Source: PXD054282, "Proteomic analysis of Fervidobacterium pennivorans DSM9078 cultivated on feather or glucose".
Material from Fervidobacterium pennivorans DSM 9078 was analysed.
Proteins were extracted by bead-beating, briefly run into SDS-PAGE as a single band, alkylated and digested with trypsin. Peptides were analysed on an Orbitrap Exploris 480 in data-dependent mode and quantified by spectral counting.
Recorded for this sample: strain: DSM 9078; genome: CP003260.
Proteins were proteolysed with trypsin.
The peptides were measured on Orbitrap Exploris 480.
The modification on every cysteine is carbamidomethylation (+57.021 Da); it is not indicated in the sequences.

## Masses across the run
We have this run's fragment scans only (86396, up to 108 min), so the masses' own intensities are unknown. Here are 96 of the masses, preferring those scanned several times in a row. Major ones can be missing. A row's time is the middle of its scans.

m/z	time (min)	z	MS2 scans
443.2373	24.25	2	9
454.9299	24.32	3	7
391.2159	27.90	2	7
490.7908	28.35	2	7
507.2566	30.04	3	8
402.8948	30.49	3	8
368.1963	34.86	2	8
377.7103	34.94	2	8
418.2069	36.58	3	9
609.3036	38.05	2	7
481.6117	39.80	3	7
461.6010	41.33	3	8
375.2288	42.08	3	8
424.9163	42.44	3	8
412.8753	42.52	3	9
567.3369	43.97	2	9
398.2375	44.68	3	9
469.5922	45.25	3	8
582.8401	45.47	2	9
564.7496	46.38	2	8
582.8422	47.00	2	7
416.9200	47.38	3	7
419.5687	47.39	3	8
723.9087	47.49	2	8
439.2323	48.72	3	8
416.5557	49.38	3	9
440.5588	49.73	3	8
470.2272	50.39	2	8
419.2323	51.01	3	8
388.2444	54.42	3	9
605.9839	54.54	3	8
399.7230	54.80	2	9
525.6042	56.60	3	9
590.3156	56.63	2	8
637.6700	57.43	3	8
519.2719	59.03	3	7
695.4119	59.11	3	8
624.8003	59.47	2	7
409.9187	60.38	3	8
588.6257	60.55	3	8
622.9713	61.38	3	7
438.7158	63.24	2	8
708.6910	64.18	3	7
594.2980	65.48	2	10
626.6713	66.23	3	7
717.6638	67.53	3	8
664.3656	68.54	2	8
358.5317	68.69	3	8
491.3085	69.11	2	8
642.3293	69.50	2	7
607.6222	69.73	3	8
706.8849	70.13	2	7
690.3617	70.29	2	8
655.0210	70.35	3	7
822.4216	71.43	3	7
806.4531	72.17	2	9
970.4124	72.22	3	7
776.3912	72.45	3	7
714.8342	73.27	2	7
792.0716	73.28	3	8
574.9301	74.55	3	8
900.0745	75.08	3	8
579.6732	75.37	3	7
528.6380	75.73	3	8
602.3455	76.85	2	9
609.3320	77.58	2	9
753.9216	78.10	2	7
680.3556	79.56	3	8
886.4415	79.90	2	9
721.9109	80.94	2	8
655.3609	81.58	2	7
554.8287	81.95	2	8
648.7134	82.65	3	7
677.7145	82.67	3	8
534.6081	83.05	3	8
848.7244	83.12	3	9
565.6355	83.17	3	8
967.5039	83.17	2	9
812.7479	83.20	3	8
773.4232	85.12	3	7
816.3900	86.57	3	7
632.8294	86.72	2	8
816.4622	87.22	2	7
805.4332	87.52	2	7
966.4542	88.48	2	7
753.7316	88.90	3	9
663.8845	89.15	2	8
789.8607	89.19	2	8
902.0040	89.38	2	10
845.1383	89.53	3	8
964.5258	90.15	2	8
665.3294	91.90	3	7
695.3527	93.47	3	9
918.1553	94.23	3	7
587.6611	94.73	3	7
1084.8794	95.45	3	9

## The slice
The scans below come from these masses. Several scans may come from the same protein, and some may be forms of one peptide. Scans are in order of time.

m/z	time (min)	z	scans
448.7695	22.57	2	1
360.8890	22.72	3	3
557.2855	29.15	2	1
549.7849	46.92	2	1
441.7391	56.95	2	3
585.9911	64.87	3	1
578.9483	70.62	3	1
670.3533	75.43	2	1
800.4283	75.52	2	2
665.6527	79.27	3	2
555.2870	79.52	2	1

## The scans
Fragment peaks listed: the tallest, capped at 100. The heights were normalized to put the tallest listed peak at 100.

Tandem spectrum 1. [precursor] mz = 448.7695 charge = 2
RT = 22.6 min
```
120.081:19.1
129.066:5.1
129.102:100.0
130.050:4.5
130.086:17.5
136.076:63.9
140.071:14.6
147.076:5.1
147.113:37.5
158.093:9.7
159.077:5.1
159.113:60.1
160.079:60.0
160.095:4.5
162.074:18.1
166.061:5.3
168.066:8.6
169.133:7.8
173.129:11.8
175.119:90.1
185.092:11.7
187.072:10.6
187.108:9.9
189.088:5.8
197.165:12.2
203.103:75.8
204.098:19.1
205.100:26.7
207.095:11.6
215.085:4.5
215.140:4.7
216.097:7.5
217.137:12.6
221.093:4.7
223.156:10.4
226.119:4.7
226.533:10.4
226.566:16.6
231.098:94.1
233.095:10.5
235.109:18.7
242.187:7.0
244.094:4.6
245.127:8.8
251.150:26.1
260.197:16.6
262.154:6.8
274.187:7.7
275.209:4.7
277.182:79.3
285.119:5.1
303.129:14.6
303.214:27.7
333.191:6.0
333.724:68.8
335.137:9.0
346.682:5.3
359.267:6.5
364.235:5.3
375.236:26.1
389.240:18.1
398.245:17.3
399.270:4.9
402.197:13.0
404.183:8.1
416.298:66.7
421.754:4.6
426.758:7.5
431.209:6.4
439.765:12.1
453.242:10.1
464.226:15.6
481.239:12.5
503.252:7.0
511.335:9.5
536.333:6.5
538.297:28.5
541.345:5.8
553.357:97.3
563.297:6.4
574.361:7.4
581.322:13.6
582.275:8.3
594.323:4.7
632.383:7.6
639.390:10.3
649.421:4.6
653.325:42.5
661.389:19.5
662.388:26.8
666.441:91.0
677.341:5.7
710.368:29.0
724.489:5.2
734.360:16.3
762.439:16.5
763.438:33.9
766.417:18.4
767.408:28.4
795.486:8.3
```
Putative IDs: {"TELHLKR": "confident, 99%"}
Source protein: Lysine--tRNA ligase (lysS, H9UDF1)
Assigned peaks: 553.357 is y_4, 231.098 is b_2, 666.441 is y_5, 175.119 is y_1, 277.182 is y_4^2, 203.103 is a_2, 333.724 is y_5^2, 416.298 is y_3, 303.214 is y_2, 389.240 is y_6-H2O^2, 398.245 is y_6^2, 481.239 is b_4, 439.765 is precursor-H2O^2, 158.093 is y_1-NH3, 795.486 is y_6, 536.333 is y_4-NH3, 364.235 is internal LHL, 399.270 is y_3-NH3, 594.323 is b_5, 649.421 is y_5-NH3

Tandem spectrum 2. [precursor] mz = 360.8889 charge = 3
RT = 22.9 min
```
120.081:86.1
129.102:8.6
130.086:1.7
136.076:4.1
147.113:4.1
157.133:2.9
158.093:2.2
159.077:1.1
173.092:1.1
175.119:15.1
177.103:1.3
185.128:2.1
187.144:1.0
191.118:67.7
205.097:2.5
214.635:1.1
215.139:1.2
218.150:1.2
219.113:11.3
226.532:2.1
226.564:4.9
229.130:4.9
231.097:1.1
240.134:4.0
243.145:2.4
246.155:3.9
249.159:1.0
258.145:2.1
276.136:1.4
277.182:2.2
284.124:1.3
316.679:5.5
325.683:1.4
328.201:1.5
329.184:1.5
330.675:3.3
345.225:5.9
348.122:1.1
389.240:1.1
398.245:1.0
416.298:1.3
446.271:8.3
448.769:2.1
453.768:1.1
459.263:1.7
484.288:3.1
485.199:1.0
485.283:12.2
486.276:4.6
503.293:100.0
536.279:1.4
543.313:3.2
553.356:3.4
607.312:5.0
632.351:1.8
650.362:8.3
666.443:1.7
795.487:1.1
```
Against scan 1, the neutral mass is about 184.12 Da heavier. The peaks in common include scan 1's y_1, y_3, y_4, y_4^2, y_5, y_6 and y_6^2.
Putative IDs: {"IATELHLKR": "probable, 90%"}
Source protein: Lysine--tRNA ligase (lysS, H9UDF1)
Assigned peaks: 175.119 is y_1, 553.356 is y_4, 484.288 is y_8^2, 157.133 is a_2, 277.182 is y_4^2, 158.093 is y_1-NH3, 185.128 is b_2, 448.769 is y_7^2, 666.443 is y_5, 416.298 is y_3, 795.487 is y_6, 389.240 is y_6-H2O^2, 398.245 is y_6^2

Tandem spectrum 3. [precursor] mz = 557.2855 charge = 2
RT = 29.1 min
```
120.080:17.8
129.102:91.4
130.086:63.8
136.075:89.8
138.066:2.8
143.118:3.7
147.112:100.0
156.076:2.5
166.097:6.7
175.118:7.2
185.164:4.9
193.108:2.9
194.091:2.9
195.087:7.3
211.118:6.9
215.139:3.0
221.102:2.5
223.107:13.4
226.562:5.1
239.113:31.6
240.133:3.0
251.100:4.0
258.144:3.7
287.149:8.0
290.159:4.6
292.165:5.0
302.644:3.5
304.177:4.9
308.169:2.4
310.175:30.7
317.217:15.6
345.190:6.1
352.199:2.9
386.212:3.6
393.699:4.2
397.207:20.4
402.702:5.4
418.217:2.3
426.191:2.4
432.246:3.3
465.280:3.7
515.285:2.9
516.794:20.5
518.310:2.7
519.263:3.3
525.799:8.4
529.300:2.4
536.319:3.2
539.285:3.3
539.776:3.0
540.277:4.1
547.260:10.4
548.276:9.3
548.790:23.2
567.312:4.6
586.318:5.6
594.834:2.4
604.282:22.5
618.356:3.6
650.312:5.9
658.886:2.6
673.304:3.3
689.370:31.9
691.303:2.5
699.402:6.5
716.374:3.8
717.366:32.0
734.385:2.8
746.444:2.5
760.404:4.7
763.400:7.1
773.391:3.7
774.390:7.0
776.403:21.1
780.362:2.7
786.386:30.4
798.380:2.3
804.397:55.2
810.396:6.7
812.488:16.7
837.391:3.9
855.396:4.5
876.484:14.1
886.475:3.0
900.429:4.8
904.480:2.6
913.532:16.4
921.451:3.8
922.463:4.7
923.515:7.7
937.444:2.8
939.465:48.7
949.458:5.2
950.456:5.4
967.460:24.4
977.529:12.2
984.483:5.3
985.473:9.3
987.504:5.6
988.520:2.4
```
Putative IDs: {"FRNEGISYK": "confident, 99%"}
Source protein: Lysine--tRNA ligase (lysS, H9UDF1)
Assigned peaks: 147.112 is y_1, 129.102 is y_1-H2O, 136.075 is immonium Y, 130.086 is y_1-NH3, 804.397 is b_7, 939.465 is a_8, 717.366 is b_6, 689.370 is a_6, 310.175 is y_2, 786.386 is b_7-H2O, 967.460 is b_8, 604.282 is b_5, 776.403 is a_7, 397.207 is y_3, 120.080 is immonium F, 223.107 is internal SY-CO, 547.260 is b_4, 548.276 is precursor-H2O^2, 287.149 is b_2-NH3, 810.396 is y_7, 402.702 is b_7^2, 950.456 is b_8-H2O M+1, 949.458 is b_8-H2O, 292.165 is y_2-H2O, 304.177 is b_2, 567.312 is y_5, 393.699 is b_7-H2O^2, 251.100 is internal SY, 258.144 is internal GIS, 302.644 is b_5^2, 519.263 is a_4, 240.133 is internal GIS-H2O, 418.217 is b_3

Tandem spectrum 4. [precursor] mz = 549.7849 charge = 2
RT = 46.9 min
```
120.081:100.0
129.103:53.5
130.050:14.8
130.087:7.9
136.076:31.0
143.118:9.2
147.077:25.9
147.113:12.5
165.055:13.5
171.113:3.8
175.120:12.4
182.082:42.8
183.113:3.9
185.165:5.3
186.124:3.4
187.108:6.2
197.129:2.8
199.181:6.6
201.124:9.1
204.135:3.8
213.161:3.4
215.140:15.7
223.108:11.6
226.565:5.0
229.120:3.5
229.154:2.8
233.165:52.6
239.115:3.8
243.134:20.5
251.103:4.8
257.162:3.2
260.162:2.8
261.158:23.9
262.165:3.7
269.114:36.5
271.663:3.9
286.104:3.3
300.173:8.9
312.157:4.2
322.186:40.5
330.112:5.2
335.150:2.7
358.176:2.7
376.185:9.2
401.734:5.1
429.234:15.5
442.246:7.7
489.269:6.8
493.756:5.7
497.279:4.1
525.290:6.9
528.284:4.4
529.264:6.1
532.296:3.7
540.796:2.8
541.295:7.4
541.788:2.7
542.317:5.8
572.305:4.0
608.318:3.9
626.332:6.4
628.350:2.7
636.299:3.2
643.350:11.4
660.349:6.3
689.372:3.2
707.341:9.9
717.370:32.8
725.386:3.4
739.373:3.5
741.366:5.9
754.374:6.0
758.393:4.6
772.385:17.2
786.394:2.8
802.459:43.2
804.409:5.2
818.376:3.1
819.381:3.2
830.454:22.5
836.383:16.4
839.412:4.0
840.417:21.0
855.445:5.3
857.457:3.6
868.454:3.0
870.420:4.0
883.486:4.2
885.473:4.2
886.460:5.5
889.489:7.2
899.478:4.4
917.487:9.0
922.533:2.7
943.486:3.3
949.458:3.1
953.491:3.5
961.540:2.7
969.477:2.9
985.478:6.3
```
Putative IDs: {"IFRNEGISY": "confident, 98%"}
Source protein: Lysine--tRNA ligase (lysS, H9UDF1)
Assigned peaks: 120.081 is immonium F, 233.165 is a_2, 802.459 is a_7, 182.082 is y_1, 269.114 is y_2, 717.370 is b_6, 136.076 is immonium Y, 261.158 is b_2, 830.454 is b_7, 917.487 is b_8, 889.489 is a_8, 985.478 is y_8, 660.349 is b_5, 251.103 is y_2-H2O, 899.478 is b_8-H2O, 689.372 is a_6

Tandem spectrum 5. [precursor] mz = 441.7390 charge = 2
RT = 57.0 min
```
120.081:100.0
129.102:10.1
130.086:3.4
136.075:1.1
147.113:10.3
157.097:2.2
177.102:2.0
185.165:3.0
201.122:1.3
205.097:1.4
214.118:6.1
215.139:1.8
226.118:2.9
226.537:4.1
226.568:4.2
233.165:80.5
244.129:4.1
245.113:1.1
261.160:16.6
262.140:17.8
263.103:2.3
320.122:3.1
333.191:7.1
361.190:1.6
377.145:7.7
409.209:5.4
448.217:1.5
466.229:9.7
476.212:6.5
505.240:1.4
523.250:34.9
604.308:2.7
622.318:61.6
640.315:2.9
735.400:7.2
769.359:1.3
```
Putative IDs: {"FIVGGFDK": "confident, 99%"}
Source protein: Lysine--tRNA ligase (lysS, H9UDF1)
Assigned peaks: 120.081 is immonium F, 233.165 is a_2, 622.318 is y_6, 523.250 is y_5, 262.140 is y_2, 261.160 is b_2, 147.113 is y_1, 129.102 is y_1-H2O, 466.229 is y_4, 377.145 is internal GGFD, 735.400 is y_7, 214.118 is internal VGG, 409.209 is y_3, 244.129 is y_2-H2O, 130.086 is y_1-NH3, 320.122 is internal GFD, 604.308 is y_6-H2O, 263.103 is internal FD, 157.097 is internal VG, 177.102 is internal GF-CO, 448.217 is y_4-H2O, 505.240 is y_5-H2O, 205.097 is internal GF, 245.113 is y_2-NH3

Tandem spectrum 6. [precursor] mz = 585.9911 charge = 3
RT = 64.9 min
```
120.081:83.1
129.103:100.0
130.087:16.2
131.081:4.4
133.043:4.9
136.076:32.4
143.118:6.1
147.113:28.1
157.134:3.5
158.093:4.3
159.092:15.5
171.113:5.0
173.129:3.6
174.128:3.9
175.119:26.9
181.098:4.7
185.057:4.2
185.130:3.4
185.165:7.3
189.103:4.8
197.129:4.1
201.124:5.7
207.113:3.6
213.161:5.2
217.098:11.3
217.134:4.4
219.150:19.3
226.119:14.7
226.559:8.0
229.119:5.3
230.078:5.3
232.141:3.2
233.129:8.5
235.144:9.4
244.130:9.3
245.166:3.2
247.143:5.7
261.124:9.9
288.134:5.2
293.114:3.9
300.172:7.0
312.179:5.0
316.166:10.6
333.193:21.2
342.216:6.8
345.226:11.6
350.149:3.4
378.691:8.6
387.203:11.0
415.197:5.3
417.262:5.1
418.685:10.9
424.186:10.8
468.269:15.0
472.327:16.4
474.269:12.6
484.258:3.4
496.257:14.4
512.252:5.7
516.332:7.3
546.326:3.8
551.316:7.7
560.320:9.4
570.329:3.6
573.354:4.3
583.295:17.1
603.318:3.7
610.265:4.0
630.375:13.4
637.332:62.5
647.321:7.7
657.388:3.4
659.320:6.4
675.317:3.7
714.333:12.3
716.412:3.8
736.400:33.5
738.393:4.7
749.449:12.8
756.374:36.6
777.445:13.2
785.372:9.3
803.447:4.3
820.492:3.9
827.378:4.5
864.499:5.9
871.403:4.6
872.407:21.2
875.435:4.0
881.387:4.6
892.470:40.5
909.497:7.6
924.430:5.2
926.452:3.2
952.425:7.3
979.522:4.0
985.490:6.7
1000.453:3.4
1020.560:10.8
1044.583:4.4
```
Putative IDs: {"RFIVGGFDKVYEIGR": "confident, 99%"}
Source protein: Lysine--tRNA ligase (lysS, H9UDF1)
Assigned peaks: 120.081 is immonium F, 637.332 is y_5, 892.470 is b_8, 736.400 is y_6, 136.076 is immonium Y, 175.119 is y_1, 630.375 is b_6, 777.445 is b_7, 749.449 is a_7, 474.269 is y_4, 345.226 is y_3, 1020.560 is b_9, 560.320 is b_10^2, 551.316 is b_10-H2O^2, 516.332 is b_4, 864.499 is y_7, 417.262 is b_3, 158.093 is y_1-NH3, 573.354 is b_5, 979.522 is y_8, 875.435 is b_8-NH3, 232.141 is y_2
Probable second peptide in the scan: DNCM[+15.9949]SFLSAMDGVHR, 3+, precursor 585.91. Ions: 230.078 is b_2, 312.179 is y_2, 468.269 is y_4, 583.295 is y_5, 714.333 is y_6, 785.372 is y_7, 872.407 is y_8, 985.490 is y_9

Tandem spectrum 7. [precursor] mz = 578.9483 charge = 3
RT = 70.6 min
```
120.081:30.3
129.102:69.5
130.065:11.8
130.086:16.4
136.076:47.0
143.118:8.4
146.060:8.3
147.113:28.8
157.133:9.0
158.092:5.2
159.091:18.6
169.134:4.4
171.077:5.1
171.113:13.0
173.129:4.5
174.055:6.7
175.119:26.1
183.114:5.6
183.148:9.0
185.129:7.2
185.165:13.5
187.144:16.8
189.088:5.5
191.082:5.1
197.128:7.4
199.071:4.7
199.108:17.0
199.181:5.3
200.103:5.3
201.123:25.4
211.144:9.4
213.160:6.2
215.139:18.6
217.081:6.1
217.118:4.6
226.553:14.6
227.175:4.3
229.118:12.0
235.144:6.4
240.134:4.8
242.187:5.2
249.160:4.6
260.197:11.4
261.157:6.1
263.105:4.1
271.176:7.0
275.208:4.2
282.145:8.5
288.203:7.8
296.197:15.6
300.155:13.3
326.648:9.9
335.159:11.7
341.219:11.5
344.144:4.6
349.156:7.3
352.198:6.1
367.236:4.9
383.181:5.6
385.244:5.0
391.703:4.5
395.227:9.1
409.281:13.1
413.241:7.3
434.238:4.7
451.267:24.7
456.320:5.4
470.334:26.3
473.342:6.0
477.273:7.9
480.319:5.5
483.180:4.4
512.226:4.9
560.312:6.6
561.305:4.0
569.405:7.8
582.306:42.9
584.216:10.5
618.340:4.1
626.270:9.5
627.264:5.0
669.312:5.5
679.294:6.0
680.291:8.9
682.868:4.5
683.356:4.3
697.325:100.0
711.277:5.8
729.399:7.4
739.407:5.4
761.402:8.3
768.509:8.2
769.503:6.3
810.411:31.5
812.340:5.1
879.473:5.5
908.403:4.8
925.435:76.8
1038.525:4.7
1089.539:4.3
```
Putative IDs: {"ITHCNALDIDMYLR": "confident, 99%"}
Source protein: Lysine--tRNA ligase (lysS, H9UDF1)
Assigned peaks: 697.325 is y_5, 136.076 is immonium Y, 582.306 is y_4, 810.411 is y_6, 175.119 is y_1, 451.267 is y_3, 215.139 is b_2, 187.144 is a_2, 300.155 is internal ALD, 626.270 is b_5, 680.291 is b_6-NH3, 288.203 is y_2, 197.128 is b_2-H2O, 349.156 is b_6^2, 413.241 is internal ALDI, 271.176 is y_2-NH3, 352.198 is b_3, 679.294 is b_6-H2O, 158.092 is y_1-NH3, 512.226 is b_4, 908.403 is b_8-NH3, 1038.525 is y_8, 434.238 is y_3-NH3, 344.144 is internal DID

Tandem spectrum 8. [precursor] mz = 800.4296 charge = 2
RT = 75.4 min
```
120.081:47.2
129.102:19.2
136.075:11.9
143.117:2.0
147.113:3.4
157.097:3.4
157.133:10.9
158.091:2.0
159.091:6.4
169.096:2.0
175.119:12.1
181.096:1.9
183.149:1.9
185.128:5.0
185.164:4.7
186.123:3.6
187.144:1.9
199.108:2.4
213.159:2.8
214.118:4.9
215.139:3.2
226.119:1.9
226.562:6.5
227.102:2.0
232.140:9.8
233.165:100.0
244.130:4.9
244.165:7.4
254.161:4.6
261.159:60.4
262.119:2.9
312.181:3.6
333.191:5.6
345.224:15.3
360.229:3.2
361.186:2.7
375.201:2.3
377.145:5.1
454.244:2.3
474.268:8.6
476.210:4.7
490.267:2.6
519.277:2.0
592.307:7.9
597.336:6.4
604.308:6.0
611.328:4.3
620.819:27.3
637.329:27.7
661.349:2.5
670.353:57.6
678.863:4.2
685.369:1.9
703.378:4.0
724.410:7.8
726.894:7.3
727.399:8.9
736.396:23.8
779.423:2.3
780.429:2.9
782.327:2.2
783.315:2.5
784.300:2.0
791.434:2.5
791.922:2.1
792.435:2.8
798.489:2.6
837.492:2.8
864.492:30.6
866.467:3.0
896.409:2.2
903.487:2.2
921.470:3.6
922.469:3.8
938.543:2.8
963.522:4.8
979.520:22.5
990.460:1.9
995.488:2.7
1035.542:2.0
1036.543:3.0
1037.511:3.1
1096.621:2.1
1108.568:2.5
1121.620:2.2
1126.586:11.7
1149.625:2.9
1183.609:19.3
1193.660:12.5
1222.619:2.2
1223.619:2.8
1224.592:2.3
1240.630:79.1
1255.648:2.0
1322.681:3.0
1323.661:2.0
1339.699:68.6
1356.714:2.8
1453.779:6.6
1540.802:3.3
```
Compared with scan 6, this peptide measures about 156.11 Da lighter. Shared peaks include scan 6's y_1, y_2, y_3, y_5, y_6, y_7 and y_8. Moved by the same mass: scan 6's b_3 to 261.159 (b_2 here), b_4 to 360.229 (b_3 here), b_6 to 474.268 (b_5 here).
Putative IDs: {"FIVGGFDKVYEIGR": "confident, 99%"}
Source protein: Lysine--tRNA ligase (lysS, H9UDF1)
Assigned peaks: 233.165 is a_2, 1240.630 is y_11, 1339.699 is y_12, 261.159 is b_2, 670.353 is y_12^2, 120.081 is immonium F, 864.492 is y_7, 637.329 is y_5, 620.819 is y_11^2, 736.396 is y_6, 979.520 is y_8, 1183.609 is y_10, 129.102 is internal VG-CO, 345.224 is y_3, 175.119 is y_1, 136.075 is immonium Y, 1126.586 is b_10, 232.140 is y_2, 727.399 is y_13^2 M+1, 474.268 is b_5, 592.307 is y_10^2, 726.894 is y_13^2, 377.145 is internal GGFD, 214.118 is internal VGG, 244.130 is internal DK, 963.522 is b_9, 185.164 is internal IV-CO, 157.097 is internal VG, 360.229 is b_3, 1322.681 is y_12-NH3, 262.119 is internal GGF, 213.159 is internal IV, 1223.619 is y_11-H2O M+1, 361.186 is internal VGGF, 490.267 is y_8^2, 661.349 is y_12-H2O^2, 1222.619 is y_11-H2O, 791.922 is precursor-NH3^2, 158.091 is y_1-NH3

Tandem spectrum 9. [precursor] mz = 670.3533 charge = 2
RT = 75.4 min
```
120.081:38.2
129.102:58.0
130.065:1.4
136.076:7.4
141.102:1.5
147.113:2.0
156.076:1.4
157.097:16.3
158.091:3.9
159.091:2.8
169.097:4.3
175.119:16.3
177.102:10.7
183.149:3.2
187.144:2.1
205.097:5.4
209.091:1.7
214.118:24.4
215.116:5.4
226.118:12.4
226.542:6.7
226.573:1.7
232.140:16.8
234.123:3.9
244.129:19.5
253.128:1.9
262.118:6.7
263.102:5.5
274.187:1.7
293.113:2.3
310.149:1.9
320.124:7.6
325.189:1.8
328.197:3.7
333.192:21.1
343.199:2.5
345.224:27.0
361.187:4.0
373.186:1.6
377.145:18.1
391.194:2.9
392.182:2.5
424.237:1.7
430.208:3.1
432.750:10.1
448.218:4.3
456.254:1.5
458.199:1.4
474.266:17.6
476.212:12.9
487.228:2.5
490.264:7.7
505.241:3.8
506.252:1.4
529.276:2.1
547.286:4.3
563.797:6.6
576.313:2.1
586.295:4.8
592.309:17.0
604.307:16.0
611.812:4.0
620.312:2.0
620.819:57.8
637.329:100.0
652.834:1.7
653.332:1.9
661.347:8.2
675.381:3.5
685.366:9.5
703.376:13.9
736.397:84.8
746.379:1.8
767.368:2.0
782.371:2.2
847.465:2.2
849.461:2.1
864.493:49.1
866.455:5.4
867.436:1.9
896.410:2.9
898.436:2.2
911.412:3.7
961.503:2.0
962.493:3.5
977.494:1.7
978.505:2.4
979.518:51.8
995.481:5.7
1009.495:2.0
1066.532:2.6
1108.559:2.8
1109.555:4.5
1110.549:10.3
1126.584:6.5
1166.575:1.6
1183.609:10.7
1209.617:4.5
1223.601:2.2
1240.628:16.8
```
Against scan 8, this peptide measures about 260.15 Da lighter. The peaks in common include that scan's y_6, y_7, y_8, y_8^2, y_10, y_10^2, y_11 and y_11^2. Shifted by that mass: scan 8's b_5 to 214.118 (b_3 here), b_9 to 703.376 (b_7 here).
Putative IDs: {"VGGFDKVYEIGR": "confident, 99%"}
Source protein: Lysine--tRNA ligase (lysS, H9UDF1)
Assigned peaks: 637.329 is y_5, 736.397 is y_6, 129.102 is a_2, 620.819 is y_11^2, 979.518 is y_8, 864.493 is y_7, 120.081 is immonium F, 345.224 is y_3, 214.118 is b_3, 333.192 is a_4, 244.129 is internal DK, 377.145 is internal GGFD, 474.266 is y_4, 592.309 is y_10^2, 1240.628 is y_11, 232.140 is y_2, 157.097 is b_2, 175.119 is y_1, 604.307 is b_6, 703.376 is b_7, 476.212 is b_5, 177.102 is internal GF-CO, 1183.609 is y_10, 432.750 is y_7^2, 685.366 is b_7-H2O, 661.347 is precursor-H2O^2, 490.264 is y_8^2, 320.124 is internal GFD, 136.076 is immonium Y, 262.118 is internal GGF, 563.797 is y_9^2, 1126.584 is y_9, 995.481 is b_9, 263.102 is internal FD, 205.097 is internal GF, 215.116 is y_2-NH3, 586.295 is b_6-H2O, 1109.555 is y_9-NH3, 448.218 is a_5, 611.812 is y_11-H2O^2, 361.187 is b_4, 158.091 is y_1-NH3, 328.197 is y_3-NH3, 675.381 is a_7, 962.493 is y_8-NH3, 391.194 is internal FDK, 1108.559 is b_10, 392.182 is internal VYE, 343.199 is internal DKV, 293.113 is internal YE, 847.465 is y_7-NH3, 1223.601 is y_11-NH3, 576.313 is a_6, 961.503 is y_8-H2O, 424.237 is y_7-NH3^2, 1166.575 is y_10-NH3, 456.254 is y_4-H2O, 458.199 is b_5-H2O

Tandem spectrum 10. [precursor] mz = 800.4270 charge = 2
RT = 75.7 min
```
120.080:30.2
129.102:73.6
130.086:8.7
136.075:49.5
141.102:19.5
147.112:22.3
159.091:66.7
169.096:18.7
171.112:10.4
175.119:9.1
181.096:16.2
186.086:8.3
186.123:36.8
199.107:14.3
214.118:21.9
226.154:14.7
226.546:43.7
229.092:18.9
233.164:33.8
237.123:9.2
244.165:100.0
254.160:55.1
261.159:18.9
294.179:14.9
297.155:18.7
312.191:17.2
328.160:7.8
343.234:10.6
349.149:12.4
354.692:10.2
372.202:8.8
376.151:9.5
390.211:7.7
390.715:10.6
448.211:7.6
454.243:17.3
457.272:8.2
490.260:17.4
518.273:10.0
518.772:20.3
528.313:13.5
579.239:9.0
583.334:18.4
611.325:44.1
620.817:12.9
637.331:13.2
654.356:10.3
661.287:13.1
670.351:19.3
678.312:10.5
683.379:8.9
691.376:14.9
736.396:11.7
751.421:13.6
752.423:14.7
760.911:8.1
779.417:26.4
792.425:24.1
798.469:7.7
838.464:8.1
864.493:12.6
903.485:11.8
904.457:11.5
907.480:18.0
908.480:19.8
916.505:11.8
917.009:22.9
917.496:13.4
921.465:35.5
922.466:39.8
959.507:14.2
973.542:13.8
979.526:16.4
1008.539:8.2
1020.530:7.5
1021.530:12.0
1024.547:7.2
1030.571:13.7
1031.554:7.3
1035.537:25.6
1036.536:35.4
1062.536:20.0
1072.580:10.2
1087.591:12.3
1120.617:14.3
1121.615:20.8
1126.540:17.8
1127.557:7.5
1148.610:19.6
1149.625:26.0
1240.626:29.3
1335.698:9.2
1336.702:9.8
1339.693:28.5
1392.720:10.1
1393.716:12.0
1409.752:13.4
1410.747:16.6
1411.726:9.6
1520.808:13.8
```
The same precursor as scan 8 and at about the same time. Recurring here: that scan's y_6, y_7, y_8, y_8^2, y_11, y_11^2, y_12 and y_12^2.
Putative IDs: {"FIVGGFDKVYEIGR": "probable, 95%"}
Source protein: Lysine--tRNA ligase (lysS, H9UDF1)
Assigned peaks: 136.075 is immonium Y, 233.164 is a_2, 120.080 is immonium F, 1240.626 is y_11, 1339.693 is y_12, 670.351 is y_12^2, 261.159 is b_2, 490.260 is y_8^2, 979.526 is y_8, 637.331 is y_5, 620.817 is y_11^2, 864.493 is y_7, 736.396 is y_6, 175.119 is y_1

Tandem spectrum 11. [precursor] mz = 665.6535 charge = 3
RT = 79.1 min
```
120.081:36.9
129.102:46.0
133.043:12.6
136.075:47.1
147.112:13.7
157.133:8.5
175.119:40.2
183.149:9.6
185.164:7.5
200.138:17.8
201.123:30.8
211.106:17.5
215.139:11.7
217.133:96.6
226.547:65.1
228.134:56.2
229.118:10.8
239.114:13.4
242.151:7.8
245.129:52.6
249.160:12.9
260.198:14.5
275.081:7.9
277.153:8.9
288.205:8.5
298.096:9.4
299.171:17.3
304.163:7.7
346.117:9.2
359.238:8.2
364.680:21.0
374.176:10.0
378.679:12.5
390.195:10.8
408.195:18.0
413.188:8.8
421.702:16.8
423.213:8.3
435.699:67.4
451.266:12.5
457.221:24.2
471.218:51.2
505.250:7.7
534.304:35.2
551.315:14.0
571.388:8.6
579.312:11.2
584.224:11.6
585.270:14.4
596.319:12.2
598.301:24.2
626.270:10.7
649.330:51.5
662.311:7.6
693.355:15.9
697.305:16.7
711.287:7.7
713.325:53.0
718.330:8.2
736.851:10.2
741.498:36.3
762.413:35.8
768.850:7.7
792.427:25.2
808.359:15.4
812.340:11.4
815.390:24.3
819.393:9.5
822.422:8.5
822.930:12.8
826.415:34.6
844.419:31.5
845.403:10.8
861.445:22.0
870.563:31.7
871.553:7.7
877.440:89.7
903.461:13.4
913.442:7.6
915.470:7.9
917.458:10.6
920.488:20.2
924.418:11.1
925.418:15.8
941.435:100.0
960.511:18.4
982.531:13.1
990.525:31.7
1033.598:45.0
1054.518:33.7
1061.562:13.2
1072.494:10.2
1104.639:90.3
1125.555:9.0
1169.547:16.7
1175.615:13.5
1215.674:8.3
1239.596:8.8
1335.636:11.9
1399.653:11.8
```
Compared with scan 7, this peptide measures about 260.12 Da heavier. Recurring here: scan 7's y_1, y_2 and y_3.
Putative IDs: {"PFITHCNALDIDM[+15.9949]YLR": "confident, 99%"}
Source protein: Lysine--tRNA ligase (lysS, H9UDF1)
Assigned peaks: 941.435 is b_8, 217.133 is a_2, 877.440 is y_7-CH4SO, 435.699 is b_7^2, 713.325 is y_5, 245.129 is b_2, 649.330 is y_5-CH4SO, 471.218 is b_8^2, 136.075 is immonium Y, 175.119 is y_1, 120.081 is immonium F, 762.413 is y_6-CH4SO, 534.304 is y_4-CH4SO, 826.415 is y_6, 1054.518 is b_9, 990.525 is y_8-CH4SO, 598.301 is y_4, 299.171 is internal NAL, 1169.547 is b_10, 585.270 is b_10^2, 1061.562 is y_9-CH4SO, 133.043 is immonium C(cam), 378.679 is b_6^2, 451.266 is y_3, 596.319 is b_5, 1335.636 is y_11-CH4SO, 1399.653 is y_11, 924.418 is b_8-NH3, 736.851 is y_12-CH4SO^2, 346.117 is internal CNA, 1125.555 is y_9, 1239.596 is y_10, 288.205 is y_2, 768.850 is y_12^2

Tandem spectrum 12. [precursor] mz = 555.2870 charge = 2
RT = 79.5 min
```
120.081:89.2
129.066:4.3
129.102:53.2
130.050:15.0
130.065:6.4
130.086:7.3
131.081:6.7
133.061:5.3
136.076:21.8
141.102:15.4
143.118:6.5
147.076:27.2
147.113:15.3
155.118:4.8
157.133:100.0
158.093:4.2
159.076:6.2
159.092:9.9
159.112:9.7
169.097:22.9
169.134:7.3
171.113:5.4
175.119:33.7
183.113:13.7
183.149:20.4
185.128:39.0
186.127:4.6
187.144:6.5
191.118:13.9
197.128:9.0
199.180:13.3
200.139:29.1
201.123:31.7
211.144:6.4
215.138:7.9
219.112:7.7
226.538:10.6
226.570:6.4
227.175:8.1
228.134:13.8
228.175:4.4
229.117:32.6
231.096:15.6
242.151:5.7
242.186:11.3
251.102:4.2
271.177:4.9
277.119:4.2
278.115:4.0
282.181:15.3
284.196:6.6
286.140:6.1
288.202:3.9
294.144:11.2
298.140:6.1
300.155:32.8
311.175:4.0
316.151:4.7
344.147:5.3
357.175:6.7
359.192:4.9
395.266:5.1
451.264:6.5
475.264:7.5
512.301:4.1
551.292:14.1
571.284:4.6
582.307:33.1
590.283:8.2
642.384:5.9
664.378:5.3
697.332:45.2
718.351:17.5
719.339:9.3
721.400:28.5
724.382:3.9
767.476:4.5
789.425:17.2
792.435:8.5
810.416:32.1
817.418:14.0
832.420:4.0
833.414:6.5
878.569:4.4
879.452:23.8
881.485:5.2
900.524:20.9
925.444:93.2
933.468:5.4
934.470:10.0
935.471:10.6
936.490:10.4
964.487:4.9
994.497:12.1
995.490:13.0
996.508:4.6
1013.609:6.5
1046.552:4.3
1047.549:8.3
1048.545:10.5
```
Against scan 7, the neutral mass is about 625.26 Da lighter. The peaks in common include that scan's y_1, y_2, y_3, y_4, y_5 and y_6.
Putative IDs: {"ALDIDMYLR": "confident, 99%"}
Source protein: Lysine--tRNA ligase (lysS, H9UDF1)
Assigned peaks: 157.133 is a_2, 925.444 is y_7, 697.332 is y_5, 185.128 is b_2, 175.119 is y_1, 582.307 is y_4, 300.155 is b_3, 810.416 is y_6, 136.076 is immonium Y, 451.264 is y_3, 344.147 is internal DID, 271.177 is y_2-NH3, 158.093 is y_1-NH3, 288.202 is y_2

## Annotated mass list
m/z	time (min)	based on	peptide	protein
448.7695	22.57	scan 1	TELHLKR	lysS
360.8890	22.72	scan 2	IATELHLKR	lysS
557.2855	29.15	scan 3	FRNEGISYK	lysS
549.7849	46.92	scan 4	IFRNEGISY	lysS
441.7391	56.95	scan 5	FIVGGFDK	lysS
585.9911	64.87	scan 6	RFIVGGFDKVYEIGR	lysS
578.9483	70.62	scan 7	ITHCNALDIDMYLR	lysS
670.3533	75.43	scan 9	VGGFDKVYEIGR	lysS
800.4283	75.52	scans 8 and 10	FIVGGFDKVYEIGR	lysS
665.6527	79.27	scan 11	PFITHCNALDIDM[+15.9949]YLR	lysS
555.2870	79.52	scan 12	ALDIDMYLR	lysS

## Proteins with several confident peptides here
- Scans 1, 2, 3, 4, 5, 6, 7, 8, 9, 10, 11 and 12: 11 peptides of Lysine--tRNA ligase (lysS, H9UDF1). These scans cover residues 206-254 of its 505 residues.